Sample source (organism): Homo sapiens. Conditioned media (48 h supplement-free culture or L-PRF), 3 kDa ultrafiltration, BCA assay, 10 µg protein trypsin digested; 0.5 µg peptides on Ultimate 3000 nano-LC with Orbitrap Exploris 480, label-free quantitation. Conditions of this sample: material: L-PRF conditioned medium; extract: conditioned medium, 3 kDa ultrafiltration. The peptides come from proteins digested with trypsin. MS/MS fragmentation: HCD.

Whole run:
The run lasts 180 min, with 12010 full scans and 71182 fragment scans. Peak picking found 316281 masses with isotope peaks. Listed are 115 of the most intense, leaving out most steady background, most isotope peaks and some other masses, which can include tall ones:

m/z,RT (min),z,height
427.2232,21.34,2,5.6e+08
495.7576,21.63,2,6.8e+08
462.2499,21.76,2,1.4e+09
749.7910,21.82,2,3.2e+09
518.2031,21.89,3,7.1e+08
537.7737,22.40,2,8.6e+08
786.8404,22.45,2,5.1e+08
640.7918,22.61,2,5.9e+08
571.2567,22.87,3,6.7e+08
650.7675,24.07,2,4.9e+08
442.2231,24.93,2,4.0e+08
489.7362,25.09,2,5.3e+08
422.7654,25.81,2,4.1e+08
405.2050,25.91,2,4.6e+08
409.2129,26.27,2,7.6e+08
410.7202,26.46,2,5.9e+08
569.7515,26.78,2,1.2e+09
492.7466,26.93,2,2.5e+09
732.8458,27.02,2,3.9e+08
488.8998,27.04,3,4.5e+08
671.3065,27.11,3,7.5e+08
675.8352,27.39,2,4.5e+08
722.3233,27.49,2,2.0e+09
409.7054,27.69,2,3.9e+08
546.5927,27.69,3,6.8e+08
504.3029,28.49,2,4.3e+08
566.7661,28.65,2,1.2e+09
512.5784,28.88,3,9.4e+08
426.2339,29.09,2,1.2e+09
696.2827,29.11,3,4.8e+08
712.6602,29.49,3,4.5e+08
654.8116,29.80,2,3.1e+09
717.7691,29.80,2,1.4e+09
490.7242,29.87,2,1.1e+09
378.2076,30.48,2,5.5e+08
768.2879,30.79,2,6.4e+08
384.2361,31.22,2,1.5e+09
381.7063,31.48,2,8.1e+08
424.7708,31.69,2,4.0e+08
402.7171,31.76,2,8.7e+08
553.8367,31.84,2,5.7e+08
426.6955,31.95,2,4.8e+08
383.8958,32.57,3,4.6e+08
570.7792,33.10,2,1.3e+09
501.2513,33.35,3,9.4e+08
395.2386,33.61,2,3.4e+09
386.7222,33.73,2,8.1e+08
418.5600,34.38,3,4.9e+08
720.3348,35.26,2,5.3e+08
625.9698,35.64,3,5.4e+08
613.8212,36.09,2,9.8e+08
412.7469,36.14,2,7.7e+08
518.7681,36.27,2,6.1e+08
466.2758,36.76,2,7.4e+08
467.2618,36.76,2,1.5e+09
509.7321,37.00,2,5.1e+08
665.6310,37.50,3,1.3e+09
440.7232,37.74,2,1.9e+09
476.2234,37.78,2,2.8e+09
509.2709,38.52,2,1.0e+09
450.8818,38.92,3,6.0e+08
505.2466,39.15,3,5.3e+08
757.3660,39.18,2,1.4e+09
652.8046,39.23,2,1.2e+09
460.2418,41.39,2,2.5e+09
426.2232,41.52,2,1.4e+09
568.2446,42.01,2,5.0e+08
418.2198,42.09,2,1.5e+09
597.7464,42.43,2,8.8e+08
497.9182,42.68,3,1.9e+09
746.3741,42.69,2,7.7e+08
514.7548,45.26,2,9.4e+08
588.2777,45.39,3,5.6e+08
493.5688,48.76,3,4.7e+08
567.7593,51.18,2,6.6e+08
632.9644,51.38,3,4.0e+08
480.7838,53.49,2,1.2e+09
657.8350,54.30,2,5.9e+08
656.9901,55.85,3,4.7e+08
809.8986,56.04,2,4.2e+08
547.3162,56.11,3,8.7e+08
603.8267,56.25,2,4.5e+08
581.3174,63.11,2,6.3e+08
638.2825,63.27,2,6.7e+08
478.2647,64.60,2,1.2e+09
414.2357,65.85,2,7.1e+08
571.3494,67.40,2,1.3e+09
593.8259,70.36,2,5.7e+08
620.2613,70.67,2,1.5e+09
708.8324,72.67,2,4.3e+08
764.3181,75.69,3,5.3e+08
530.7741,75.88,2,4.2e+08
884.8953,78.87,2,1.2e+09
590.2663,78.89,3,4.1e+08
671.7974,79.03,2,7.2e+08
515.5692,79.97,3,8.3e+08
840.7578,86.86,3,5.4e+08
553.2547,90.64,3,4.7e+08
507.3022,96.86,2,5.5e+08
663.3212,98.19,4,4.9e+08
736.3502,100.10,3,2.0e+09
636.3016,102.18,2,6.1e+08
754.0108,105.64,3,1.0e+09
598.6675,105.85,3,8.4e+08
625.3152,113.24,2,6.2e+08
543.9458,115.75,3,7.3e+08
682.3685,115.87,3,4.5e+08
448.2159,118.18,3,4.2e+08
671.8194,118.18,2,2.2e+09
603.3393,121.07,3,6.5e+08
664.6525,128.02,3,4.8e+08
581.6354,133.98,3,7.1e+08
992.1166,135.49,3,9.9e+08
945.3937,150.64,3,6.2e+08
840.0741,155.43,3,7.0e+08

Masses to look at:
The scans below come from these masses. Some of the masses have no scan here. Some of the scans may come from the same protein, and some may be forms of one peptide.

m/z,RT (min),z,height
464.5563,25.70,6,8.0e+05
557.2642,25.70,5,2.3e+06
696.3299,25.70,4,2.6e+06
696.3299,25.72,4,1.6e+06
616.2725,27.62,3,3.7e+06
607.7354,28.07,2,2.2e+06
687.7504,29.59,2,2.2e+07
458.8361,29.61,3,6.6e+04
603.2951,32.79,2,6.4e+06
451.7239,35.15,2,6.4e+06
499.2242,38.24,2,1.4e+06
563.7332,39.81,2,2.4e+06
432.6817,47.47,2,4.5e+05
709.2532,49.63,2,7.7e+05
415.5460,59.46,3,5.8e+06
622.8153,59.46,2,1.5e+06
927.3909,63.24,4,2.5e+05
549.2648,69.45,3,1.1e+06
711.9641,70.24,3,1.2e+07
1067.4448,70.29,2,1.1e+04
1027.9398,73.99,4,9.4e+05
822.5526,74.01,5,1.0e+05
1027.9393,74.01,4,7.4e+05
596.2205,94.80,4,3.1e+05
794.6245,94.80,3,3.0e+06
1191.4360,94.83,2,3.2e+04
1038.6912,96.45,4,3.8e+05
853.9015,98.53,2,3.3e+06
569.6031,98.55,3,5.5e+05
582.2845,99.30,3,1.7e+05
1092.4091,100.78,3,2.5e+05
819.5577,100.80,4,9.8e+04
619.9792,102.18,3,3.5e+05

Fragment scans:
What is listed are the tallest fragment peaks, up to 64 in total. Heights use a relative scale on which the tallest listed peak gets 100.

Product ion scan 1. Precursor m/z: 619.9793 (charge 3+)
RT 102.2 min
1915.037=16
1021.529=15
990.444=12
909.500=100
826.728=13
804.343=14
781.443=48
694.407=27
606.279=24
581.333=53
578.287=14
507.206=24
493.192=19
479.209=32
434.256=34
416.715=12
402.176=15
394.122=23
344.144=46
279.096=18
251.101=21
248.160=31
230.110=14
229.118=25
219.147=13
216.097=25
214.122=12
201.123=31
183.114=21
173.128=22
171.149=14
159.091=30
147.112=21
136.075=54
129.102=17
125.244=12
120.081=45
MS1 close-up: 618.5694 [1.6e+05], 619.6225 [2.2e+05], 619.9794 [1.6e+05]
Proposed peptide: LDDYVNTQGASLFSVTK
Assignment confidence: very high
Fragment ions: 120.08 = imm. F | 129.10 = y1-H2O | 136.08 = imm. Y | 147.11 = y1 | 201.12 = a2 | 216.10 = internal NT | 229.12 = b2 | 230.11 = internal TQ | 248.16 = y2 | 251.10 = internal DY-CO | 279.10 = internal DY | 344.14 = b3 | 394.12 = internal DDY | 434.26 = y4 | 479.21 = a4 | 493.19 = internal DDYV | 507.21 = b4 | 581.33 = y5 | 606.28 = b5 | 694.41 = y6 | 781.44 = y7 | 804.34 = b7-NH3 | 909.50 = y9

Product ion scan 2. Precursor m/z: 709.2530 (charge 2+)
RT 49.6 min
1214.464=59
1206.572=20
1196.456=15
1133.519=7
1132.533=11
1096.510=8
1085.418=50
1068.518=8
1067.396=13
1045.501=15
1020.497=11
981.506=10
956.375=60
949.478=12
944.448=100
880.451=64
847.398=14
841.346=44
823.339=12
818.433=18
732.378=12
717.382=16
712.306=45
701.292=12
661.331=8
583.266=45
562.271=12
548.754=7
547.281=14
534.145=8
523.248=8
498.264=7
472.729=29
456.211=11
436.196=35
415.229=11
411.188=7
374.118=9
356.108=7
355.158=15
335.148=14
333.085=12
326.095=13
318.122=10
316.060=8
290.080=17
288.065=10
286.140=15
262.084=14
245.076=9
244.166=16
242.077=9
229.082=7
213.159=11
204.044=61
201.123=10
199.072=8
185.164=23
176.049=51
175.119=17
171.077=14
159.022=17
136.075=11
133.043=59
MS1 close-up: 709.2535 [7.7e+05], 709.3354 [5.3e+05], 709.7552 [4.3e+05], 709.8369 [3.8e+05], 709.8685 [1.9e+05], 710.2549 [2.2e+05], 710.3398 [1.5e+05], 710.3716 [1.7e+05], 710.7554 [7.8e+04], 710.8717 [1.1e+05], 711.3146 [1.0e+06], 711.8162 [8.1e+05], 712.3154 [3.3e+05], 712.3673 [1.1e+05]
Proposed peptide: [Carbamyl]-C[Carbamidomethyl]EEDEEFTC[Carbamidomethyl]R
Assignment confidence: high
Fragment ions: 133.04 = imm. C(cam) | 175.12 = y1 | 176.05 = a1 | 204.04 = b1 | 245.08 = internal ED | 262.08 = internal TC[Carbamidomethyl] | 318.12 = y2-NH3 | 333.09 = b2 | 335.15 = y2 | 356.11 = internal EED-H2O | 374.12 = internal EED | 436.20 = y3 | 583.27 = y4 | 712.31 = y5 | 823.34 = y6-H2O | 841.35 = y6 | 956.38 = y7 | 1085.42 = y8 | 1196.46 = y9-H2O | 1214.46 = y9

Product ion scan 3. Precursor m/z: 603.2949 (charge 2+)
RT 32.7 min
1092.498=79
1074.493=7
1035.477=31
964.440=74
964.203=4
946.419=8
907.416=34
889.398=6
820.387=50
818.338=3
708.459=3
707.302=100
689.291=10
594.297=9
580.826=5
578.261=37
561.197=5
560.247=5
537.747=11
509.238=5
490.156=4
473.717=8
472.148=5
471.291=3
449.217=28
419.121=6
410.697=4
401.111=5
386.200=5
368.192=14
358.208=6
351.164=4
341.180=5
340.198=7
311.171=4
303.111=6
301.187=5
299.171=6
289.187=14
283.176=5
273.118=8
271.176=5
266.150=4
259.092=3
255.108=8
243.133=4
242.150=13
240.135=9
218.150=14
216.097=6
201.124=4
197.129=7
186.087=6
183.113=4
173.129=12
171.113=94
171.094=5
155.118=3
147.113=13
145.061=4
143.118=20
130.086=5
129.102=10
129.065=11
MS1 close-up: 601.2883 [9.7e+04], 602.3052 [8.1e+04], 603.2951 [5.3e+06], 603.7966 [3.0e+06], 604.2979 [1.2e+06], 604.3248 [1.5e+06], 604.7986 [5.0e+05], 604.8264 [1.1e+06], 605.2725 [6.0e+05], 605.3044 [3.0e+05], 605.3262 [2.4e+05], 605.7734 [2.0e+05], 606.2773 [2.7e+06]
Proposed peptide: LGAGSIEEC[Carbamidomethyl]AAK
Assignment confidence: very high
Fragment ions: 129.07 = internal GA | 129.10 = y1-H2O | 130.09 = y1-NH3 | 143.12 = a2 | 145.06 = internal GS | 147.11 = y1 | 171.11 = b2 | 186.09 = internal GAG | 201.12 = y2-NH3 | 216.10 = internal AGS | 218.15 = y2 | 242.15 = b3 | 243.13 = internal IE | 259.09 = internal EE | 271.18 = y3-H2O | 273.12 = internal GAGS | 289.19 = y3 | 299.17 = b4 | 303.11 = internal C[Carbamidomethyl]AA | 358.21 = a5 | 368.19 = b5-H2O | 386.20 = b5 | 401.11 = internal EEC[Carbamidomethyl]-H2O | 410.70 = y7²⁺ | 419.12 = internal EEC[Carbamidomethyl] | 449.22 = y4 | 473.72 = y9-H2O²⁺ | 490.16 = internal EEC[Carbamidomethyl]A | 509.24 = y10-H2O²⁺ | 537.75 = y11-H2O²⁺ | 560.25 = y5-H2O | 578.26 = y5 | 689.29 = y6-H2O | 707.30 = y6 | 820.39 = y7 | 907.42 = y8 | 964.44 = y9 | 1035.48 = y10 | 1074.49 = y11-H2O | 1092.50 = y11

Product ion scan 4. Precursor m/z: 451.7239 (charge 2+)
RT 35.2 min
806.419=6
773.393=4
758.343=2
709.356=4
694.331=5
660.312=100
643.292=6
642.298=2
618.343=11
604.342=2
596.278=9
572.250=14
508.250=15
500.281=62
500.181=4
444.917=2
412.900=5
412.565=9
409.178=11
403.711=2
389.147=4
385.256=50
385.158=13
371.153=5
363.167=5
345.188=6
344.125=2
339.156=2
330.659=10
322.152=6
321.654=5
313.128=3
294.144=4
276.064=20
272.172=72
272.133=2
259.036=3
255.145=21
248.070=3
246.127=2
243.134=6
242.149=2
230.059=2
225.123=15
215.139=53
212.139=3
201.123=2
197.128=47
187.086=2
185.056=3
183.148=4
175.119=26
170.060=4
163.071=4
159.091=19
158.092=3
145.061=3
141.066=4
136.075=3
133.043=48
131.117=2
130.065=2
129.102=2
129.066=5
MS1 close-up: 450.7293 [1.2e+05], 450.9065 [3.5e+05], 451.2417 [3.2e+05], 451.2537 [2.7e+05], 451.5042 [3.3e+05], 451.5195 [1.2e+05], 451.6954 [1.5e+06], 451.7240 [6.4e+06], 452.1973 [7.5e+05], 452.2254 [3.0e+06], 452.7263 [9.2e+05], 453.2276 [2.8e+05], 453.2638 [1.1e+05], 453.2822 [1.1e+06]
Proposed peptide: ELC[Carbamidomethyl]DIPR
Assignment confidence: very high
Fragment ions: 133.04 = imm. C(cam) | 158.09 = y1-NH3 | 175.12 = y1 | 215.14 = a2 | 225.12 = b2-H2O | 243.13 = b2 | 248.07 = internal C[Carbamidomethyl]D-CO | 255.15 = y2-NH3 | 272.17 = y2 | 276.06 = internal C[Carbamidomethyl]D | 321.65 = y5-H2O²⁺ | 330.66 = y5²⁺ | 385.26 = y3 | 389.15 = internal LC[Carbamidomethyl]D | 500.18 = b4-H2O | 500.28 = y4 | 642.30 = y5-H2O | 643.29 = y5-NH3 | 660.31 = y5 | 773.39 = y6

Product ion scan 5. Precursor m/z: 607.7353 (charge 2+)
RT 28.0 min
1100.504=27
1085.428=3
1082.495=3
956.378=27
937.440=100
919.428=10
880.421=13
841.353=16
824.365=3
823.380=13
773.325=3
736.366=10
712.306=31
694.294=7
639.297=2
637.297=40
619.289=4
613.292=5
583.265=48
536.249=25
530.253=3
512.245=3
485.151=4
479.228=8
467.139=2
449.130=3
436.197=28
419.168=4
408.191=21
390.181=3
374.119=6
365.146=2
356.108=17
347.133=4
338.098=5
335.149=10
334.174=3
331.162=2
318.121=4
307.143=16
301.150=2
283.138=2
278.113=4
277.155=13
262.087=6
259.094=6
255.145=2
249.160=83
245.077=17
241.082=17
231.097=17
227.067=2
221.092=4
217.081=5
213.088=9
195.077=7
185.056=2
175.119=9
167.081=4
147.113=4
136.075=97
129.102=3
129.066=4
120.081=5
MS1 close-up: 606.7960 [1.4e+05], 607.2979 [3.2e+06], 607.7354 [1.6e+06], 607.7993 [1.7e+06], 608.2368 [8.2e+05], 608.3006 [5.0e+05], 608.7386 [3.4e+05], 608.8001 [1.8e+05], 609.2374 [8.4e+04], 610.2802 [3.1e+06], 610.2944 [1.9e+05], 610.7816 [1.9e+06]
Relative to scan 2, the neutral mass is about 203.04 Da lighter. The peaks in common include that scan's y1, y2, y3, y4, y5, y6, y7 and y8.
Proposed peptide: EEDEEFTC[Carbamidomethyl]R
Assignment confidence: very high
Fragment ions: 120.08 = imm. F | 175.12 = y1 | 231.10 = a2 | 241.08 = b2-H2O | 259.09 = b2 | 318.12 = y2-NH3 | 335.15 = y2 | 356.11 = b3-H2O | 374.12 = b3 | 419.17 = y3-NH3 | 436.20 = y3 | 485.15 = b4-H2O | 583.27 = y4 | 694.29 = y5-H2O | 712.31 = y5 | 841.35 = y6 | 956.38 = y7 | 1085.43 = y8

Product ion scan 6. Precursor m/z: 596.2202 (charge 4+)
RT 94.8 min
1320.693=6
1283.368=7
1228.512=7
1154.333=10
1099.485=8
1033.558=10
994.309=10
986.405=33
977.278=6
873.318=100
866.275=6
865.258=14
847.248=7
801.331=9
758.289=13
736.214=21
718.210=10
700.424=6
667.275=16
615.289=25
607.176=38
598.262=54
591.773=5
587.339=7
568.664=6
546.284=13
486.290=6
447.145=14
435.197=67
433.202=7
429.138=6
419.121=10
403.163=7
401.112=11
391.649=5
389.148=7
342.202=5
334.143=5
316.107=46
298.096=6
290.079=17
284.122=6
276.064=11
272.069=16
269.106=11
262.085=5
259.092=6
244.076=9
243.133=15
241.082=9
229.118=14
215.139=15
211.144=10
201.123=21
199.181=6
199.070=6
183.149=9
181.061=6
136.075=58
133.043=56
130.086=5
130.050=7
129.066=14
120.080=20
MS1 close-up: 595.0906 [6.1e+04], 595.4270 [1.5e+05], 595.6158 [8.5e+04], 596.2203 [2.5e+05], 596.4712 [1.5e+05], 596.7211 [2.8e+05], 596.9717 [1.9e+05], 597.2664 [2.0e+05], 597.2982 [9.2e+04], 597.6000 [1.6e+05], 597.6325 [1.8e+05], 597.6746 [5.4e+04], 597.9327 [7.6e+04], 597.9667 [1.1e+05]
Proposed peptide: RYDYC[Carbamidomethyl]DILEC[Carbamidomethyl]EEEC[Carbamidomethyl]MHC[Carbamidomethyl]
Assignment confidence: very high
Fragment ions: 133.04 = imm. C(cam) | 136.08 = imm. Y | 201.12 = internal DI-CO | 215.14 = internal LE-CO | 229.12 = internal DI | 241.08 = internal EE-H2O | 243.13 = internal LE | 259.09 = internal EE | 262.09 = internal EC[Carbamidomethyl]-CO | 269.11 = internal MH | 272.07 = internal EC[Carbamidomethyl]-H2O | 276.06 = internal C[Carbamidomethyl]D | 290.08 = internal EC[Carbamidomethyl] | 298.10 = y2-H2O | 316.11 = y2 | 342.20 = internal DIL | 389.15 = internal C[Carbamidomethyl]DI | 401.11 = internal EC[Carbamidomethyl]E-H2O | 403.16 = internal LEC[Carbamidomethyl] | 419.12 = internal EC[Carbamidomethyl]E | 429.14 = y3-H2O | 435.20 = b3 | 447.15 = y3 | 568.66 = y8-H2O²⁺ | 598.26 = b4 | 607.18 = y4 | 718.21 = y5-H2O | 736.21 = y5 | 758.29 = b5 | 847.25 = y6-H2O | 865.26 = y6 | 873.32 = b6 | 986.41 = b7 | 994.31 = y7 | 1099.49 = b8 | 1154.33 = y8 | 1228.51 = b9 | 1283.37 = y9

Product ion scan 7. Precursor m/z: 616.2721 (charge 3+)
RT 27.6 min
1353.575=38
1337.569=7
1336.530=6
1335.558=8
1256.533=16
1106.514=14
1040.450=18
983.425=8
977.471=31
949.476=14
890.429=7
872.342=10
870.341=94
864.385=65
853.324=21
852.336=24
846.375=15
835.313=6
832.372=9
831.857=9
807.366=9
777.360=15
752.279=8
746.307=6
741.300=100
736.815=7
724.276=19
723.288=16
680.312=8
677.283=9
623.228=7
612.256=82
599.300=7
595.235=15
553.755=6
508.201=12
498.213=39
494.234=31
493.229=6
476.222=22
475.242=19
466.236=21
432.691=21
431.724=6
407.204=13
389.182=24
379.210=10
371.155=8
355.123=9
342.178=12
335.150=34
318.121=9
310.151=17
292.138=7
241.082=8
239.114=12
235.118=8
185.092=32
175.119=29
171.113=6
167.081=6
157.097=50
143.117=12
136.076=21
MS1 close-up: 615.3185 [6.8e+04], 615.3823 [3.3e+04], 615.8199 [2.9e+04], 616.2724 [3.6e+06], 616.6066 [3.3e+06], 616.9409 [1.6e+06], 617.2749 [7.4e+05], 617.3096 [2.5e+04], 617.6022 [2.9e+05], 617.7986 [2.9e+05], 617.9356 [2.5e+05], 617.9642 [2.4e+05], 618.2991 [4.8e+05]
Proposed peptide: SPATHPSEGLEENYC[Carbamidomethyl]R
Assignment confidence: very high
Fragment ions: 136.08 = imm. Y | 143.12 = internal GL-CO | 157.10 = a2 | 167.08 = b2-H2O | 171.11 = internal GL | 175.12 = y1 | 185.09 = b2 | 235.12 = internal HP | 239.11 = internal TH | 292.14 = internal ATH-H2O | 310.15 = internal ATH | 318.12 = y2-NH3 | 335.15 = y2 | 371.16 = y5²⁺ | 407.20 = internal PATH | 432.69 = b9²⁺ | 476.22 = b5-H2O | 494.23 = b5 | 498.21 = y3 | 553.76 = b11²⁺ | 595.24 = y4-NH3 | 612.26 = y4 | 677.28 = y11²⁺ | 723.29 = y5-H2O | 724.28 = y5-NH3 | 736.82 = y12-H2O²⁺ | 741.30 = y5 | 807.37 = b8 | 831.86 = y14²⁺ | 846.38 = b9-H2O | 852.34 = y6-H2O | 853.32 = y6-NH3 | 864.39 = b9 | 870.34 = y6 | 949.48 = a10 | 977.47 = b10 | 983.43 = y7 | 1040.45 = y8 | 1106.51 = b11 | 1256.53 = y10 | 1335.56 = y11-H2O | 1353.58 = y11

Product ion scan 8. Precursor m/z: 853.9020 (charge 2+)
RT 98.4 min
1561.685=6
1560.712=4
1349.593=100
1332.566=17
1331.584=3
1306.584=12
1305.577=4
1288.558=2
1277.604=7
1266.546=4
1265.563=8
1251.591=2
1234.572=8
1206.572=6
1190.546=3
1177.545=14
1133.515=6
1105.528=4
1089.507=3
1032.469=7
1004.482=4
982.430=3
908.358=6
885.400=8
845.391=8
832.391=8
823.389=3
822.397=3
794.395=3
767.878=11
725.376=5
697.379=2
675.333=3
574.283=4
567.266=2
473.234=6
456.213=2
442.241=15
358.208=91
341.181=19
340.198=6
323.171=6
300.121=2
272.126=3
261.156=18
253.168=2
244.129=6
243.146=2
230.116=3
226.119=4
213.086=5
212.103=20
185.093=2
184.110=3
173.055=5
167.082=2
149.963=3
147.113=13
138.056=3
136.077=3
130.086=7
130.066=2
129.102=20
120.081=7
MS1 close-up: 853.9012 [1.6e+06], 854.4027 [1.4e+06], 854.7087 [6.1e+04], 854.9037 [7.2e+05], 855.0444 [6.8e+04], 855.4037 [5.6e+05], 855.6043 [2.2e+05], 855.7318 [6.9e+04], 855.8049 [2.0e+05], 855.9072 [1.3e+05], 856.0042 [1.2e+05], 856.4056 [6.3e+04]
Proposed peptide: [Carbamyl]-ELRPWC[Carbamidomethyl]FTTDPNK
Assignment confidence: high
Fragment ions: 120.08 = imm. F | 129.10 = y1-H2O | 130.09 = y1-NH3 | 147.11 = y1 | 173.06 = b1 | 185.09 = internal DP-CO | 212.10 = internal PN | 213.09 = internal DP | 243.15 = y2-H2O | 244.13 = y2-NH3 | 261.16 = y2 | 340.20 = y3-H2O | 341.18 = y3-NH3 | 358.21 = y3 | 442.24 = b3 | 456.21 = y4-NH3 | 473.23 = y4 | 567.27 = b8²⁺ | 574.28 = y5 | 675.33 = y6 | 697.38 = a5 | 725.38 = b5 | 767.88 = y12²⁺ | 822.40 = y7 | 845.39 = parent-NH3²⁺ | 885.40 = b6 | 982.43 = y8 | 1004.48 = a7 | 1032.47 = b7 | 1105.53 = a8 | 1133.52 = b8 | 1206.57 = a9 | 1234.57 = b9 | 1265.56 = y10 | 1331.58 = b10-H2O | 1332.57 = b10-NH3 | 1349.59 = b10

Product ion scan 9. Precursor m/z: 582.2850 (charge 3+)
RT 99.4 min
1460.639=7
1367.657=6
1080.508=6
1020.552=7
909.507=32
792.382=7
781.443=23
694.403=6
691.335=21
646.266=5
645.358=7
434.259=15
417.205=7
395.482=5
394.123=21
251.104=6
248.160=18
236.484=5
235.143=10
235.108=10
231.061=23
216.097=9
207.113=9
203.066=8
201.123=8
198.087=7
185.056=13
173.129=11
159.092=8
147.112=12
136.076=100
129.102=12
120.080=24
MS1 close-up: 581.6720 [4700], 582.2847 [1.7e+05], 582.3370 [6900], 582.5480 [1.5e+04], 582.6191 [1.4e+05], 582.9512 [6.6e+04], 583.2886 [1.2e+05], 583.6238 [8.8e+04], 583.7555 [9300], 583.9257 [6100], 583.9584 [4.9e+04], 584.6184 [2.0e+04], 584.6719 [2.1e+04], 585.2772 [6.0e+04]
Relative to scan 1, this peptide measures about 113.08 Da lighter. Shared peaks include that scan's y1, y2, y4, y7 and y9. Shifted by that mass: scan 1's b3 to 231.06 (b2 here), b4 to 394.12 (b3 here).
Proposed peptide: DDYVNTQGASLFSVTK
Assignment confidence: very high
Fragment ions: 120.08 = imm. F | 129.10 = y1-H2O | 136.08 = imm. Y | 147.11 = y1 | 173.13 = internal SL-CO | 198.09 = internal NT-H2O | 201.12 = internal SL | 203.07 = a2 | 207.11 = internal FS-CO | 216.10 = internal NT | 231.06 = b2 | 235.11 = internal FS | 248.16 = y2 | 394.12 = b3 | 434.26 = y4 | 781.44 = y7 | 909.51 = y9

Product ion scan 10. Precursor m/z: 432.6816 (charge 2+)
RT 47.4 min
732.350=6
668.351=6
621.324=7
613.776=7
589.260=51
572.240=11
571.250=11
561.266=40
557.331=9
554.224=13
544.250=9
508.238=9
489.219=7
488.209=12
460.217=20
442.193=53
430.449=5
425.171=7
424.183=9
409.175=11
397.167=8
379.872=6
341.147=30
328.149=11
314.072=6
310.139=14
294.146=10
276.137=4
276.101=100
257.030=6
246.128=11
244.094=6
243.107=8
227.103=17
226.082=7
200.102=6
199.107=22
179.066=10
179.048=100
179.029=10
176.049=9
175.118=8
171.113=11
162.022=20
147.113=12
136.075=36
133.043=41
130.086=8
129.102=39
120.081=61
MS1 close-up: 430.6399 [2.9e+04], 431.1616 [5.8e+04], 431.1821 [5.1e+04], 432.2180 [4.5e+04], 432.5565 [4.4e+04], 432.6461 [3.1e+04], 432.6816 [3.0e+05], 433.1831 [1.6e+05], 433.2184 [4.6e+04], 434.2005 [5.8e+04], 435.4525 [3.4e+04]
Proposed peptide: TPENFPC[Carbamidomethyl]
Assignment confidence: high
Fragment ions: 120.08 = imm. F | 133.04 = imm. C(cam) | 171.11 = a2 | 179.05 = y1 | 199.11 = b2 | 226.08 = internal EN-H2O | 227.10 = internal PE | 244.09 = internal EN | 276.10 = y2 | 310.14 = b3-H2O | 328.15 = b3 | 341.15 = internal PEN | 424.18 = b4-H2O | 442.19 = b4 | 561.27 = a5 | 571.25 = b5-H2O | 589.26 = b5

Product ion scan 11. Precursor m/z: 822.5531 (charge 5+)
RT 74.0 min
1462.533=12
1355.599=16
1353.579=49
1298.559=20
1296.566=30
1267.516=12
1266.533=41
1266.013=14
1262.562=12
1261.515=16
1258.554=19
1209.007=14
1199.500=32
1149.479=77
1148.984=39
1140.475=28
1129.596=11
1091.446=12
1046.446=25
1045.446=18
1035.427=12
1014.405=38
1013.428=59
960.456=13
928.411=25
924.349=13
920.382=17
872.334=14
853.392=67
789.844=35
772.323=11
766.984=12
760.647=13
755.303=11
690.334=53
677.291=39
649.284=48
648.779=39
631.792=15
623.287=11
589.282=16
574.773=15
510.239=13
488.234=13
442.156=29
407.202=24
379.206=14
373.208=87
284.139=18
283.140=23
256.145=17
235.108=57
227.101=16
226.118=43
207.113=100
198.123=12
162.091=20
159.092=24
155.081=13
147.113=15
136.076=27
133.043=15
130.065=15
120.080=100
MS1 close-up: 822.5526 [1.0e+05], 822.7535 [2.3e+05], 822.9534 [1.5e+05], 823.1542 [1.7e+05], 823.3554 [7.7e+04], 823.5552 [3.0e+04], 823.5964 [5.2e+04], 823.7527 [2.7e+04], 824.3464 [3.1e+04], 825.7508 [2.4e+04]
Proposed peptide: FSPATHPSEGLEENYC[Carbamidomethyl]RNPDNDPQGPWC[Carbamidomethyl]YTTDPEK
Assignment confidence: high
Fragment ions: 120.08 = imm. F | 133.04 = imm. C(cam) | 136.08 = imm. Y | 147.11 = y1 | 155.08 = internal GP | 159.09 = imm. W | 198.12 = internal PQ-CO | 207.11 = a2 | 226.12 = internal PQ | 227.10 = internal PE | 235.11 = b2 | 256.15 = internal PW-CO | 283.14 = internal PQG | 284.14 = internal PW | 373.21 = y3 | 407.20 = internal PATH | 442.16 = internal PDND | 488.23 = y4 | 589.28 = y5 | 623.29 = b6-H2O | 648.78 = y10²⁺ | 649.28 = y10²⁺+i | 677.29 = y11²⁺ | 690.33 = y6 | 789.84 = y13²⁺ | 853.39 = y7 | 1013.43 = y8 | 1045.45 = b18²⁺ | 1140.48 = b29³⁺ | 1199.50 = y9 | 1266.01 = b22²⁺ | 1296.57 = y10 | 1353.58 = y11

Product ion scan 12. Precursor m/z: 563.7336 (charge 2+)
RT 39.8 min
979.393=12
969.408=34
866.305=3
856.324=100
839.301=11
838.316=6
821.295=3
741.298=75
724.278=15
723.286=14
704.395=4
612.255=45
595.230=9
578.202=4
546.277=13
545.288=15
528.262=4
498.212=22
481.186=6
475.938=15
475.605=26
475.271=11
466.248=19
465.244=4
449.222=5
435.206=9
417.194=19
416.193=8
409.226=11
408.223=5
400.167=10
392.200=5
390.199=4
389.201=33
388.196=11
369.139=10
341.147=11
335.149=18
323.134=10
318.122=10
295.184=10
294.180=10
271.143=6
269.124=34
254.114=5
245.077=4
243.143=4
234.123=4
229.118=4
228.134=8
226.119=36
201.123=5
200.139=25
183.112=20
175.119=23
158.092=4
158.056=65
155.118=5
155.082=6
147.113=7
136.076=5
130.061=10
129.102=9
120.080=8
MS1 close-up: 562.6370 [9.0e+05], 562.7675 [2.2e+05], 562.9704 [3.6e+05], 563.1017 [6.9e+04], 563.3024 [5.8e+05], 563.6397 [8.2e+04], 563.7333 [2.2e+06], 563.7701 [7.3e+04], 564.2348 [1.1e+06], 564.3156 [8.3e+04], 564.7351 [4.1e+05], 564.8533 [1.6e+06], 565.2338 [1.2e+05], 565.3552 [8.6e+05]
Proposed peptide: [Carbamyl]-NLDENYC[Carbamidomethyl]R
Assignment confidence: high
Fragment ions: 130.06 = a1 | 136.08 = imm. Y | 158.06 = b1 | 158.09 = y1-NH3 | 175.12 = y1 | 201.12 = internal LD-CO | 229.12 = internal LD | 243.14 = a2 | 245.08 = internal DE | 254.11 = b2-NH3 | 271.14 = b2 | 318.12 = y2-NH3 | 335.15 = y2 | 369.14 = b3-NH3 | 481.19 = y3-NH3 | 498.21 = y3 | 595.23 = y4-NH3 | 612.26 = y4 | 723.29 = y5-H2O | 724.28 = y5-NH3 | 741.30 = y5 | 838.32 = y6-H2O | 839.30 = y6-NH3 | 856.32 = y6 | 969.41 = y7

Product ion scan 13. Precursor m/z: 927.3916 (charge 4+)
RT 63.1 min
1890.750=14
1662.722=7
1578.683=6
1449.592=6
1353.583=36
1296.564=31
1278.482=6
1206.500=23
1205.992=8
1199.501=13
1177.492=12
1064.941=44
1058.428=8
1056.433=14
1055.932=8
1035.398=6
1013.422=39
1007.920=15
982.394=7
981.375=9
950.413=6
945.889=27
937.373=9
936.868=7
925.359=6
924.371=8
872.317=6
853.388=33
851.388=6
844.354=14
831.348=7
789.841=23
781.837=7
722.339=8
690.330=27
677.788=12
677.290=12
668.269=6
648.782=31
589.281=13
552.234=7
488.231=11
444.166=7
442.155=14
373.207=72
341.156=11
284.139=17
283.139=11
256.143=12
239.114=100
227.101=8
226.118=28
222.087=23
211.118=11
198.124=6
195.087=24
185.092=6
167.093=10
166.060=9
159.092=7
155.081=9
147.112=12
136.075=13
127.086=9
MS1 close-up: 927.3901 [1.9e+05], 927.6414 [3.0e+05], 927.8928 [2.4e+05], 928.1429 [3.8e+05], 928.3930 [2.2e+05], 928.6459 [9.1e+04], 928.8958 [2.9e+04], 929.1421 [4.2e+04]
Against scan 11, the neutral mass is about 402.19 Da lighter. The peaks in common include scan 11's y7, y8, y9, y10, y10²⁺, y11, y11²⁺ and y13²⁺. Moved by the same mass, divided by the ion's charge: scan 11's b18²⁺ to 844.35 (b14²⁺ here), b22²⁺ to 1064.94 (b18²⁺ here).
Proposed peptide: THPSEGLEENYC[Carbamidomethyl]RNPDNDPQGPWC[Carbamidomethyl]YTTDPEK
Assignment confidence: very high
Fragment ions: 127.09 = internal GP-CO | 136.08 = imm. Y | 147.11 = y1 | 155.08 = internal GP | 159.09 = imm. W | 185.09 = internal PS | 198.12 = internal PQ-CO | 211.12 = a2 | 226.12 = internal PQ | 227.10 = internal PE | 239.11 = b2 | 256.14 = internal PW-CO | 283.14 = internal PQG | 284.14 = internal PW | 373.21 = y3 | 442.16 = internal PDND | 444.17 = internal PWC[Carbamidomethyl] | 488.23 = y4 | 552.23 = b5 | 589.28 = y5 | 648.78 = y10²⁺ | 677.29 = y11²⁺ | 677.79 = y11²⁺+i | 690.33 = y6 | 722.34 = b7 | 789.84 = y13²⁺ | 844.35 = b14²⁺ | 851.39 = b8 | 853.39 = y7 | 950.41 = b16²⁺ | 1013.42 = y8 | 1055.93 = b18-H2O²⁺ | 1056.43 = b18-NH3²⁺ | 1058.43 = y18-H2O²⁺ | 1064.94 = b18²⁺ | 1177.49 = b20²⁺ | 1199.50 = y9 | 1205.99 = b21²⁺ | 1296.56 = y10 | 1353.58 = y11 | 1578.68 = y13

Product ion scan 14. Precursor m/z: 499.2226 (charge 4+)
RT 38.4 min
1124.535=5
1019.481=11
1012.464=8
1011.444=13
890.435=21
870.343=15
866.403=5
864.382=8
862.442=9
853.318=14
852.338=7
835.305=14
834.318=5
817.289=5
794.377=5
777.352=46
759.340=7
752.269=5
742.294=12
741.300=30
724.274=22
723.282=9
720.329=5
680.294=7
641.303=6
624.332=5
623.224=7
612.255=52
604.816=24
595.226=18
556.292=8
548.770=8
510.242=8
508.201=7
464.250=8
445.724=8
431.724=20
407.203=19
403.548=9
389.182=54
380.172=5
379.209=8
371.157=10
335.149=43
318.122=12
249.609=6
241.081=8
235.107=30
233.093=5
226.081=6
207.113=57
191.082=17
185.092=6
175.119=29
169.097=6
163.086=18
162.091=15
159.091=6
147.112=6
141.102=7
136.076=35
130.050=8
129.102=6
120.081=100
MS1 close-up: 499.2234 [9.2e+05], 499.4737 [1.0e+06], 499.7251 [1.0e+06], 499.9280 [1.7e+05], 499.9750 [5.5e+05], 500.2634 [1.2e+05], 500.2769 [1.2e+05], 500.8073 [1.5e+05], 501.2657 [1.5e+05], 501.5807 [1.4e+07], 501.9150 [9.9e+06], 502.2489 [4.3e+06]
Relative to scan 7, this peptide measures about 147.07 Da heavier. Recurring here: that scan's y1, y2, y4, y5, y5²⁺ and y6. Shifted by that mass: that scan's b5 to 641.30 (b6 here), b9 to 1011.44 (b10 here), b10 to 1124.54 (b11 here).
Proposed peptide: FSPATHPSEGLEENYC[Carbamidomethyl]R
Assignment confidence: very high
Fragment ions: 120.08 = imm. F | 136.08 = imm. Y | 141.10 = internal PA-CO | 169.10 = internal PA | 175.12 = y1 | 185.09 = internal SP | 207.11 = a2 | 235.11 = b2 | 249.61 = y3²⁺ | 318.12 = y2-NH3 | 335.15 = y2 | 371.16 = y5²⁺ | 407.20 = internal PATH | 595.23 = y4-NH3 | 612.26 = y4 | 641.30 = b6 | 723.28 = y5-H2O | 724.27 = y5-NH3 | 741.30 = y5 | 853.32 = y6-NH3 | 870.34 = y6 | 1011.44 = b10 | 1124.54 = b11

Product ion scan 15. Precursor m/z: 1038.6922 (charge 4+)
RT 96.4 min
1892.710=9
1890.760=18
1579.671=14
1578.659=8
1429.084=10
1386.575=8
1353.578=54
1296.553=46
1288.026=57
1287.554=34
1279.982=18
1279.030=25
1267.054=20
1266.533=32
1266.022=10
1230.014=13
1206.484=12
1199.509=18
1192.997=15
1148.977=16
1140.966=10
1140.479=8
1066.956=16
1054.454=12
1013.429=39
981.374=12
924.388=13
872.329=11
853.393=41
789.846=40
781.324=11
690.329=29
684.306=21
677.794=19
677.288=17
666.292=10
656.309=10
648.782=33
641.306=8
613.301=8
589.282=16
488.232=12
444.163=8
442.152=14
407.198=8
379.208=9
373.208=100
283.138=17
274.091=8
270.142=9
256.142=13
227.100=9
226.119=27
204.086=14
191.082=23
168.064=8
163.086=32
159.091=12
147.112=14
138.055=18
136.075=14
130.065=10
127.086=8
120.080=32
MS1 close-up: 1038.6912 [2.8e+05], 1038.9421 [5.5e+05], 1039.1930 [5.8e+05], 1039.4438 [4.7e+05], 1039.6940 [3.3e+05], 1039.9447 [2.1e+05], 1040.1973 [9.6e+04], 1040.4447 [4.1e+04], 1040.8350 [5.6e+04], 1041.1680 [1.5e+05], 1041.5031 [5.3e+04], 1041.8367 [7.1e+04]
Proposed peptide: [Carbamyl]-FSPATHPSEGLEENYC[Carbamidomethyl]RNPDNDPQGPWC[Carbamidomethyl]YTTDPEK
Assignment confidence: low
Fragment ions: 120.08 = imm. F | 136.08 = imm. Y | 147.11 = y1 | 159.09 = imm. W | 163.09 = a1 | 191.08 = b1 | 226.12 = internal PQ | 227.10 = internal PE | 270.14 = internal PAT | 283.14 = internal PQG | 373.21 = y3 | 488.23 = y4 | 589.28 = y5 | 648.78 = y10²⁺ | 656.31 = a6 | 666.29 = b6-H2O | 677.29 = y11²⁺ | 677.79 = y11²⁺+i | 684.31 = b6 | 690.33 = y6 | 781.32 = y13-NH3²⁺ | 789.85 = y13²⁺ | 853.39 = y7 | 1013.43 = y8 | 1054.45 = b10 | 1066.96 = b18²⁺ | 1199.51 = y9 | 1230.01 = b21²⁺ | 1279.03 = b22-NH3²⁺ | 1296.55 = y10 | 1353.58 = y11

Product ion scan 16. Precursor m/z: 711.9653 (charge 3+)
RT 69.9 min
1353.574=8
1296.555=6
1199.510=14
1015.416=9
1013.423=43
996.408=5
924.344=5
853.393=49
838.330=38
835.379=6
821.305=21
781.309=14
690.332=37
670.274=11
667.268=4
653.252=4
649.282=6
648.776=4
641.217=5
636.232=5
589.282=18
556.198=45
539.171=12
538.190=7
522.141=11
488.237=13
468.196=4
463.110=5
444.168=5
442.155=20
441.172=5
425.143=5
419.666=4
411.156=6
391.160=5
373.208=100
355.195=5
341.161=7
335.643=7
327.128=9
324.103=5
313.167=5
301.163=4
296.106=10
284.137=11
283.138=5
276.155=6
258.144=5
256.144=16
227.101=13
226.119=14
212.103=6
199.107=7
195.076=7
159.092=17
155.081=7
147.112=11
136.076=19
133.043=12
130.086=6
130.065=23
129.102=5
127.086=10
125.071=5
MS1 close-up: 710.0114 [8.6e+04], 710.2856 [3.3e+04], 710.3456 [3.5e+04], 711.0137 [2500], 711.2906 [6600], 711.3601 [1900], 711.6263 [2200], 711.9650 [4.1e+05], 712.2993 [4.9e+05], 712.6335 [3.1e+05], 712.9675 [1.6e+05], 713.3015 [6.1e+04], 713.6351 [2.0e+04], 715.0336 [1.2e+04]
Relative to scan 13, this peptide measures about 1572.66 Da lighter. Recurring here: scan 13's y5, y6, y7, y8, y9, y10, y10²⁺ and y11.
Proposed peptide: NPDNDPQGPWC[Carbamidomethyl]YTTDPEK
Assignment confidence: high
Fragment ions: 127.09 = internal GP-CO | 129.10 = y1-H2O | 130.09 = y1-NH3 | 133.04 = imm. C(cam) | 136.08 = imm. Y | 147.11 = y1 | 155.08 = internal GP | 159.09 = imm. W | 195.08 = b2-NH3 | 199.11 = internal PE-CO | 212.10 = b2 | 226.12 = internal PQ | 227.10 = internal PE | 256.14 = internal PW-CO | 258.14 = y2-H2O | 276.16 = y2 | 283.14 = internal PQG | 284.14 = internal PW | 296.11 = internal C[Carbamidomethyl]Y-CO | 324.10 = internal C[Carbamidomethyl]Y | 327.13 = b3 | 341.16 = internal GPW | 355.20 = y3-H2O | 373.21 = y3 | 441.17 = b4 | 442.16 = internal PDND | 444.17 = internal PWC[Carbamidomethyl] | 488.24 = y4 | 538.19 = b5-H2O | 539.17 = b5-NH3 | 556.20 = b5 | 589.28 = y5 | 648.78 = y10²⁺ | 649.28 = y10²⁺+i | 653.25 = b6 | 667.27 = internal PDNDPQ | 690.33 = y6 | 781.31 = b7 | 821.31 = b8-NH3 | 835.38 = y7-H2O | 838.33 = b8 | 853.39 = y7 | 1013.42 = y8 | 1199.51 = y9 | 1296.56 = y10 | 1353.57 = y11

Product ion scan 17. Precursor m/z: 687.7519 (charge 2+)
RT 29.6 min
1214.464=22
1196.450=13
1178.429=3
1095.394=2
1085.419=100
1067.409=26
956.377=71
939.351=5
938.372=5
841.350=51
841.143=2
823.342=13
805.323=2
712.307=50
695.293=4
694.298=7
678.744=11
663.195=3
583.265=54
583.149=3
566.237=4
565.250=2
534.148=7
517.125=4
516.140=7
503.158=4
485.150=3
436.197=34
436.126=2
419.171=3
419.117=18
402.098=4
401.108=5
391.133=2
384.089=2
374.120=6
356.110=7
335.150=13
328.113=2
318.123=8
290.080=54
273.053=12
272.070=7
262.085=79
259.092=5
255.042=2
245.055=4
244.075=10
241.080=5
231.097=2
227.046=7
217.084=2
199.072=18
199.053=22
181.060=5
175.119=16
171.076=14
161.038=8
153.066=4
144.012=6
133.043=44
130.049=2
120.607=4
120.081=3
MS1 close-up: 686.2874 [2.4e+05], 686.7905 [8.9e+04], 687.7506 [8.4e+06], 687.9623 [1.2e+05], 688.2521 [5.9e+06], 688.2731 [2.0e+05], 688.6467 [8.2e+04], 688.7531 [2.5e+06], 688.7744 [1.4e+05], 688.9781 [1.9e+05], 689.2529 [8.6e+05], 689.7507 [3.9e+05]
Compared with scan 2, this peptide measures about 43.00 Da lighter. The peaks in common include that scan's y2, y3, y4, y5, y6, y7, y8 and y9. Moved by the same mass: that scan's b2 to 290.08.
Proposed peptide: C[Carbamidomethyl]EEDEEFTC[Carbamidomethyl]R
Assignment confidence: very high
Fragment ions: 120.08 = imm. F | 133.04 = a1 | 175.12 = y1 | 231.10 = internal EE-CO | 241.08 = internal EE-H2O | 259.09 = internal EE | 262.09 = a2 | 272.07 = b2-H2O | 290.08 = b2 | 318.12 = y2-NH3 | 335.15 = y2 | 356.11 = internal EED-H2O | 374.12 = internal EED | 401.11 = b3-H2O | 419.17 = y3-NH3 | 436.20 = y3 | 503.16 = internal EEDE | 516.14 = b4-H2O | 534.15 = b4 | 565.25 = y4-H2O | 566.24 = y4-NH3 | 583.27 = y4 | 663.20 = b5 | 678.74 = parent-H2O²⁺ | 694.30 = y5-H2O | 712.31 = y5 | 823.34 = y6-H2O | 841.35 = y6 | 938.37 = y7-H2O | 939.35 = y7-NH3 | 956.38 = y7 | 1067.41 = y8-H2O | 1085.42 = y8 | 1196.45 = y9-H2O | 1214.46 = y9

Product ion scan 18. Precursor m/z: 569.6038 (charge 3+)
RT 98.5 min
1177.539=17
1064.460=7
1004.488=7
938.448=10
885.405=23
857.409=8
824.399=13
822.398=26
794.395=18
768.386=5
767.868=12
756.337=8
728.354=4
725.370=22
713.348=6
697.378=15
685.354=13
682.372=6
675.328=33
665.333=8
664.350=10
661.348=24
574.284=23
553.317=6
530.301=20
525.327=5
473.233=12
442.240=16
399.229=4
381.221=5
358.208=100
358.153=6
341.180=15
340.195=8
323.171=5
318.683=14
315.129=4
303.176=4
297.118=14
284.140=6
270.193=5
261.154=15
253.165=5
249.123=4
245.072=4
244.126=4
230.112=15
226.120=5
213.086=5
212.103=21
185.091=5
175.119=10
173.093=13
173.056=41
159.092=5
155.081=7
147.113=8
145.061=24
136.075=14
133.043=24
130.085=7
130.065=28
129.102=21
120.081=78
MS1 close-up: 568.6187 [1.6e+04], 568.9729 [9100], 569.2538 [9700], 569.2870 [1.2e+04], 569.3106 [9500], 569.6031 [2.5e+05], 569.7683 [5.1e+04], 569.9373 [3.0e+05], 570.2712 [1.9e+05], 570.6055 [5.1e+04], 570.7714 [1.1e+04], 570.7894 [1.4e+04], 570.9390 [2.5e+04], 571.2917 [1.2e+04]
The same neutral mass as scan 8, at another charge and at about the same time. The peaks in common include scan 8's y1, y2, y3, y4, y5, y6, y7 and y12²⁺.
Proposed peptide: [Carbamyl]-ELRPWC[Carbamidomethyl]FTTDPNK
Assignment confidence: high
Fragment ions: 120.08 = imm. F | 129.10 = y1-H2O | 130.09 = y1-NH3 | 133.04 = imm. C(cam) | 145.06 = a1 | 147.11 = y1 | 159.09 = imm. W | 173.06 = b1 | 185.09 = internal DP-CO | 212.10 = internal PN | 213.09 = internal DP | 244.13 = y2-NH3 | 249.12 = internal FT | 261.15 = y2 | 270.19 = internal LR | 284.14 = internal PW | 340.20 = y3-H2O | 341.18 = y3-NH3 | 358.21 = y3 | 442.24 = b3 | 473.23 = y4 | 574.28 = y5 | 675.33 = y6 | 697.38 = a5 | 725.37 = b5 | 767.87 = y12²⁺ | 822.40 = y7 | 857.41 = a6 | 885.41 = b6

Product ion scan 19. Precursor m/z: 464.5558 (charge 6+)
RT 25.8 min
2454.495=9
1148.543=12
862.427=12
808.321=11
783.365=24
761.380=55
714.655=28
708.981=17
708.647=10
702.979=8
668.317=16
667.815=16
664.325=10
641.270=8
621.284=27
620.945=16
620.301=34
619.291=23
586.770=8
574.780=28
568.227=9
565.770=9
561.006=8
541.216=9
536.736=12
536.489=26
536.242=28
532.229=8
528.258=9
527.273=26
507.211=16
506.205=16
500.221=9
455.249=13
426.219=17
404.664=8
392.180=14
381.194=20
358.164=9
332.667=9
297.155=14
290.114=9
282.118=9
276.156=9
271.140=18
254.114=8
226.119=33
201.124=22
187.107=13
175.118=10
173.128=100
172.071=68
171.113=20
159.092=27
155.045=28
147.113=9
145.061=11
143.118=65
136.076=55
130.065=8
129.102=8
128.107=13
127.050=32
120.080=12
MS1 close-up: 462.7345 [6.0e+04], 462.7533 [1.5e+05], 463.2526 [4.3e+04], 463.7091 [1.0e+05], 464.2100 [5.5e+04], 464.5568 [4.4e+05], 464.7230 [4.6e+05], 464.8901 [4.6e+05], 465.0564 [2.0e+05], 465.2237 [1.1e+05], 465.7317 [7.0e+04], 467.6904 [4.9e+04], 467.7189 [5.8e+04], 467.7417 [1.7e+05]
Proposed peptide: GNVAVTVSGHTC[Carbamidomethyl]QHWSAQTPHTHNR
Assignment confidence: very high
Fragment ions: 155.05 = b2-NH3 | 159.09 = imm. W | 172.07 = b2 | 175.12 = y1 | 254.11 = b3-NH3 | 271.14 = b3 | 282.12 = internal SGH | 332.67 = y5²⁺ | 381.19 = y6²⁺ | 426.22 = y3 | 527.27 = y4 | 565.77 = y10-H2O²⁺ | 574.78 = y10²⁺ | 620.95 = y15³⁺ | 621.28 = y15³⁺+i | 664.33 = y5 | 667.82 = y11²⁺ | 668.32 = y11²⁺+i | 714.66 = y18³⁺ | 761.38 = y6 | 862.43 = y7 | 1148.54 = y10

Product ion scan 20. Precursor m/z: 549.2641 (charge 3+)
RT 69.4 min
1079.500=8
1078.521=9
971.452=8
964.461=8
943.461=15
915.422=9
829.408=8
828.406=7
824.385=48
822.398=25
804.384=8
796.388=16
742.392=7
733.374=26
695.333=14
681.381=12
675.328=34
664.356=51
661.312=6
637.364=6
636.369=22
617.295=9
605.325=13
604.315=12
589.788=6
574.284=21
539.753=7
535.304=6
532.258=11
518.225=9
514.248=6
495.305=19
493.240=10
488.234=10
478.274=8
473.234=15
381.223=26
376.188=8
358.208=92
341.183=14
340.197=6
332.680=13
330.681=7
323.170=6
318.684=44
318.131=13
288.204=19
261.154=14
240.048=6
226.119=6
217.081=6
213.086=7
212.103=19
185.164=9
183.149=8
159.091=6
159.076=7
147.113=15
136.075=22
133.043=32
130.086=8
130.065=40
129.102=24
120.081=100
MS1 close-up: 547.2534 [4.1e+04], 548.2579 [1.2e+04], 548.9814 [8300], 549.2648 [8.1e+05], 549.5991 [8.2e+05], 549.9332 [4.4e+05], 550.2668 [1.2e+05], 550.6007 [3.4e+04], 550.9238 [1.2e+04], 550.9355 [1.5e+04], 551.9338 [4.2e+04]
Against scan 8, this peptide measures about 61.02 Da lighter. The peaks in common include scan 8's y1, y2, y3, y4, y5, y6 and y7. Moved by the same mass: that scan's b3 to 381.22, b5 to 664.36, b6 to 824.39, b7 to 971.45.
Proposed peptide: [Glu->pyro-Glu]-ELRPWC[Carbamidomethyl]FTTDPNK
Assignment confidence: moderate
Fragment ions: 120.08 = imm. F | 129.10 = y1-H2O | 130.09 = y1-NH3 | 133.04 = imm. C(cam) | 147.11 = y1 | 159.09 = imm. W | 212.10 = internal PN | 213.09 = internal DP | 217.08 = internal TD | 261.15 = y2 | 332.68 = b5²⁺ | 340.20 = y3-H2O | 341.18 = y3-NH3 | 358.21 = y3 | 381.22 = b3 | 473.23 = y4 | 478.27 = b4 | 574.28 = y5 | 664.36 = b5 | 675.33 = y6 | 796.39 = a6 | 804.38 = y7-H2O | 822.40 = y7 | 824.39 = b6 | 943.46 = a7 | 971.45 = b7

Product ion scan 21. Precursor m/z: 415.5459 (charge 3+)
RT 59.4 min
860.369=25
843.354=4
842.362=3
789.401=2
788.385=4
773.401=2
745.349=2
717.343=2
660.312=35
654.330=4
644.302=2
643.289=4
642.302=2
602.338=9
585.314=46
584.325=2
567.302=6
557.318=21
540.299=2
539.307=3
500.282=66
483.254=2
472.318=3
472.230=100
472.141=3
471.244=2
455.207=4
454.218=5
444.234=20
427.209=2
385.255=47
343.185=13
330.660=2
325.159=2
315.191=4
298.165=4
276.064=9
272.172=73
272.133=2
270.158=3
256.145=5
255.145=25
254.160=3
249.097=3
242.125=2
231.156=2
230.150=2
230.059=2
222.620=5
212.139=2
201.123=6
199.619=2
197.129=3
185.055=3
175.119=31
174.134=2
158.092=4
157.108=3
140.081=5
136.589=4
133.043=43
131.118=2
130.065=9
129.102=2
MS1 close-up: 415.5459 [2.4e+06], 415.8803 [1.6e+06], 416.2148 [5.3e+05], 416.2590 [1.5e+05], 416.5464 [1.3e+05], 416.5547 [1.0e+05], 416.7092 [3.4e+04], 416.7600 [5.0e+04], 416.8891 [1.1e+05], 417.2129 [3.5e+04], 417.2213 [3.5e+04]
Compared with scan 4, the neutral mass is about 342.18 Da heavier. Recurring here: that scan's y1, y2, y3, y4, y5, y5²⁺ and y6. Shifted by that mass: that scan's b2 to 585.31 (b4 here).
Proposed peptide: RWELC[Carbamidomethyl]DIPR
Assignment confidence: very high
Fragment ions: 133.04 = imm. C(cam) | 136.59 = y2²⁺ | 157.11 = y1-H2O | 158.09 = y1-NH3 | 175.12 = y1 | 254.16 = y2-H2O | 255.15 = y2-NH3 | 272.17 = y2 | 276.06 = internal C[Carbamidomethyl]D | 315.19 = a2 | 330.66 = y5²⁺ | 343.19 = b2 | 385.26 = y3 | 444.23 = a3 | 454.22 = b3-H2O | 455.21 = b3-NH3 | 472.23 = b3 | 483.25 = y4-NH3 | 500.28 = y4 | 557.32 = a4 | 567.30 = b4-H2O | 585.31 = b4 | 642.30 = y5-H2O | 643.29 = y5-NH3 | 660.31 = y5 | 745.35 = b5 | 773.40 = y6 | 842.36 = b6-H2O | 860.37 = b6

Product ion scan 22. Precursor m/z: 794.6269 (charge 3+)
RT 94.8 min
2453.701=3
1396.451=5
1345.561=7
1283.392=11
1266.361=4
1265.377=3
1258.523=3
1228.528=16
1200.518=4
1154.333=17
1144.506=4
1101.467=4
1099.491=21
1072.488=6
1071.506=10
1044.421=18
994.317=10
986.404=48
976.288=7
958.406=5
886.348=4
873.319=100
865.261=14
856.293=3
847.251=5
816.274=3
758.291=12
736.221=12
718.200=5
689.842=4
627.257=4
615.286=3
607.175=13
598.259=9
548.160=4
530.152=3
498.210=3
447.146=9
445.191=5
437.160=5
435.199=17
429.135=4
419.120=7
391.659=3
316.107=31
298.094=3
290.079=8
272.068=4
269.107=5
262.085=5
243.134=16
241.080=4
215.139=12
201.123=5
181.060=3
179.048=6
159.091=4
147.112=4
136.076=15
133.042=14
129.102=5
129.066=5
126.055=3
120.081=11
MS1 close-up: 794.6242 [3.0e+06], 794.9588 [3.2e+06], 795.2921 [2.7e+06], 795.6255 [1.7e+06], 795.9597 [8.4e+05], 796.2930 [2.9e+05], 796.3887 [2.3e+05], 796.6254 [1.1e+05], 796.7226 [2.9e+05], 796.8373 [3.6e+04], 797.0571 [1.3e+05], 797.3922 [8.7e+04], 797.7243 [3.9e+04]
The same neutral mass as scan 6, at another charge and at about the same time. Recurring here: scan 6's y2, y3, y4, y5, y6, y7, y8 and y9.
Proposed peptide: RYDYC[Carbamidomethyl]DILEC[Carbamidomethyl]EEEC[Carbamidomethyl]MHC[Carbamidomethyl]
Assignment confidence: very high
Fragment ions: 133.04 = imm. C(cam) | 136.08 = imm. Y | 179.05 = y1 | 215.14 = internal LE-CO | 243.13 = internal LE | 262.09 = internal EC[Carbamidomethyl]-CO | 269.11 = internal MH | 272.07 = internal EC[Carbamidomethyl]-H2O | 290.08 = internal EC[Carbamidomethyl] | 298.09 = y2-H2O | 316.11 = y2 | 419.12 = internal EC[Carbamidomethyl]E | 429.14 = y3-H2O | 435.20 = b3 | 437.16 = b6²⁺ | 447.15 = y3 | 598.26 = b4 | 607.18 = y4 | 718.20 = y5-H2O | 736.22 = y5 | 758.29 = b5 | 847.25 = y6-H2O | 856.29 = b6-NH3 | 865.26 = y6 | 873.32 = b6 | 958.41 = a7 | 976.29 = y7-H2O | 986.40 = b7 | 994.32 = y7 | 1099.49 = b8 | 1154.33 = y8 | 1228.53 = b9 | 1265.38 = y9-H2O | 1283.39 = y9 | 1396.45 = y10

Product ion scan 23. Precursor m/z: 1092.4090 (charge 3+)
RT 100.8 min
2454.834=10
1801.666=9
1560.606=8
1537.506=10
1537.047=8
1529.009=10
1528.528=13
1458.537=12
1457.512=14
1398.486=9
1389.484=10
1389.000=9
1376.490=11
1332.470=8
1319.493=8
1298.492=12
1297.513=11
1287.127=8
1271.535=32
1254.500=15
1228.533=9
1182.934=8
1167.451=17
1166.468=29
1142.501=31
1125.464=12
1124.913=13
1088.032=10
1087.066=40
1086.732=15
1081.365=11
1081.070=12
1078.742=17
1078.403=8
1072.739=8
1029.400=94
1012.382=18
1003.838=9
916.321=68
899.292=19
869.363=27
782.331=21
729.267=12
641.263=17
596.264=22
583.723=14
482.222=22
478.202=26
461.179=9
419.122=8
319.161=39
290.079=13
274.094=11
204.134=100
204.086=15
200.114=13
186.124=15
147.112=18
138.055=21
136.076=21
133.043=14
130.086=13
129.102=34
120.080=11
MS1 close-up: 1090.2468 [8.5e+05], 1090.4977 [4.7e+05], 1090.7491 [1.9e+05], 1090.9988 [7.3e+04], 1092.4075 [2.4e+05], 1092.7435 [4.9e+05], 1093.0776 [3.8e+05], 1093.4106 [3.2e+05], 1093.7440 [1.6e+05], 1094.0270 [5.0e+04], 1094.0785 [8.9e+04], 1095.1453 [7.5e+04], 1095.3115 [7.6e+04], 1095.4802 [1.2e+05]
Proposed peptide: [Carbamyl]-RYDYC[Carbamidomethyl]DILEC[Carbamidomethyl]EEEC[Carbamidomethyl]MHC[Carbamidomethyl]SGENYDGK
Assignment confidence: high
Fragment ions: 129.10 = y1-H2O | 130.09 = y1-NH3 | 133.04 = imm. C(cam) | 136.08 = imm. Y | 147.11 = y1 | 186.12 = y2-H2O | 200.11 = b1 | 204.13 = y2 | 290.08 = internal EC[Carbamidomethyl] | 319.16 = y3 | 419.12 = internal EC[Carbamidomethyl]E | 461.18 = b3-NH3 | 478.20 = b3 | 482.22 = y4 | 583.72 = y10²⁺ | 596.26 = y5 | 641.26 = b4 | 729.27 = y12²⁺ | 782.33 = y7 | 869.36 = y8 | 899.29 = b6-NH3 | 916.32 = b6 | 1012.38 = b7-NH3 | 1029.40 = b7 | 1086.73 = parent-NH3³⁺ | 1087.07 = parent-NH3³⁺+i | 1125.46 = b8-NH3 | 1142.50 = b8 | 1166.47 = y10 | 1254.50 = b9-NH3 | 1271.54 = b9 | 1297.51 = y11 | 1389.00 = b21-NH3²⁺ | 1457.51 = y12 | 1560.61 = b11 | 1801.67 = b13-NH3

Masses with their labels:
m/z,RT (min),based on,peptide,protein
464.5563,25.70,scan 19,GNVAVTVSGHTC[Carbamidomethyl]QHWSAQTPHTHNR,PLG
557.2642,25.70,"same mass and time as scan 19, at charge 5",GNVAVTVSGHTC[Carbamidomethyl]QHWSAQTPHTHNR,PLG
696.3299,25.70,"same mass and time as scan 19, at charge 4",GNVAVTVSGHTC[Carbamidomethyl]QHWSAQTPHTHNR,PLG
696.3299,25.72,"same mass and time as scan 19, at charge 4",GNVAVTVSGHTC[Carbamidomethyl]QHWSAQTPHTHNR,PLG
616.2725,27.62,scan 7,SPATHPSEGLEENYC[Carbamidomethyl]R,PLG
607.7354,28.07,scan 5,EEDEEFTC[Carbamidomethyl]R,PLG
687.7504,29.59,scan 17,C[Carbamidomethyl]EEDEEFTC[Carbamidomethyl]R,PLG
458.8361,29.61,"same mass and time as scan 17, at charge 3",C[Carbamidomethyl]EEDEEFTC[Carbamidomethyl]R,PLG
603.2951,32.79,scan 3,LGAGSIEEC[Carbamidomethyl]AAK,PLG
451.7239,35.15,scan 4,ELC[Carbamidomethyl]DIPR,PLG
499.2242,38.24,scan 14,FSPATHPSEGLEENYC[Carbamidomethyl]R,PLG
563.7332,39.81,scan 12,[Carbamyl]-NLDENYC[Carbamidomethyl]R,PLG
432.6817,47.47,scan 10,TPENFPC[Carbamidomethyl],PLG
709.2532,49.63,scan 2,[Carbamyl]-C[Carbamidomethyl]EEDEEFTC[Carbamidomethyl]R,PLG
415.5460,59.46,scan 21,RWELC[Carbamidomethyl]DIPR,PLG
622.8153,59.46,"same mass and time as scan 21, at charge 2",RWELC[Carbamidomethyl]DIPR,PLG
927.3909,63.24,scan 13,THPSEGLEENYC[Carbamidomethyl]RNPDNDPQGPWC[Carbamidomethyl]YTTDPEK,PLG
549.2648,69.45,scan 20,[Glu->pyro-Glu]-ELRPWC[Carbamidomethyl]FTTDPNK (uncertain),"PLG, if the peptide is right"
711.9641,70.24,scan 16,NPDNDPQGPWC[Carbamidomethyl]YTTDPEK,PLG
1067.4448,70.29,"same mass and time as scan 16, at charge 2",NPDNDPQGPWC[Carbamidomethyl]YTTDPEK,PLG
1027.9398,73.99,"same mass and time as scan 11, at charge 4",FSPATHPSEGLEENYC[Carbamidomethyl]RNPDNDPQGPWC[Carbamidomethyl]YTTDPEK,PLG
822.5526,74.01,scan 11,FSPATHPSEGLEENYC[Carbamidomethyl]RNPDNDPQGPWC[Carbamidomethyl]YTTDPEK,PLG
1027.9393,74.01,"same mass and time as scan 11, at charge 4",FSPATHPSEGLEENYC[Carbamidomethyl]RNPDNDPQGPWC[Carbamidomethyl]YTTDPEK,PLG
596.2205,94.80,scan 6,RYDYC[Carbamidomethyl]DILEC[Carbamidomethyl]EEEC[Carbamidomethyl]MHC[Carbamidomethyl],PLG
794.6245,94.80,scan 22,RYDYC[Carbamidomethyl]DILEC[Carbamidomethyl]EEEC[Carbamidomethyl]MHC[Carbamidomethyl],PLG
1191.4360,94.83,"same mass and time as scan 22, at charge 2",RYDYC[Carbamidomethyl]DILEC[Carbamidomethyl]EEEC[Carbamidomethyl]MHC[Carbamidomethyl],PLG
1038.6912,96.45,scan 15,[Carbamyl]-FSPATHPSEGLEENYC[Carbamidomethyl]RNPDNDPQGPWC[Carbamidomethyl]YTTDPEK (only a guess),"PLG, if the peptide is right"
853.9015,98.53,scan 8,[Carbamyl]-ELRPWC[Carbamidomethyl]FTTDPNK,PLG
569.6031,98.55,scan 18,[Carbamyl]-ELRPWC[Carbamidomethyl]FTTDPNK,PLG
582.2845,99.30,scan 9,DDYVNTQGASLFSVTK,PLG
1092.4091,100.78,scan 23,[Carbamyl]-RYDYC[Carbamidomethyl]DILEC[Carbamidomethyl]EEEC[Carbamidomethyl]MHC[Carbamidomethyl]SGENYDGK,PLG
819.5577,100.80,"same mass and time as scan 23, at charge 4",[Carbamyl]-RYDYC[Carbamidomethyl]DILEC[Carbamidomethyl]EEEC[Carbamidomethyl]MHC[Carbamidomethyl]SGENYDGK,PLG
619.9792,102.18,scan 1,LDDYVNTQGASLFSVTK,PLG

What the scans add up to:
- Scans 1, 2, 3, 4, 5, 6, 7, 8, 9, 10, 11, 12, 13, 14, 16, 17, 18, 19, 21, 22 and 23: 18 peptides of Plasminogen (PLG, P00747). These scans cover residues 22-38, 41-62, 137-196, 240-261, 285-316 and 318-325 of its 810 residues. Scans 15 and 20 may belong here too.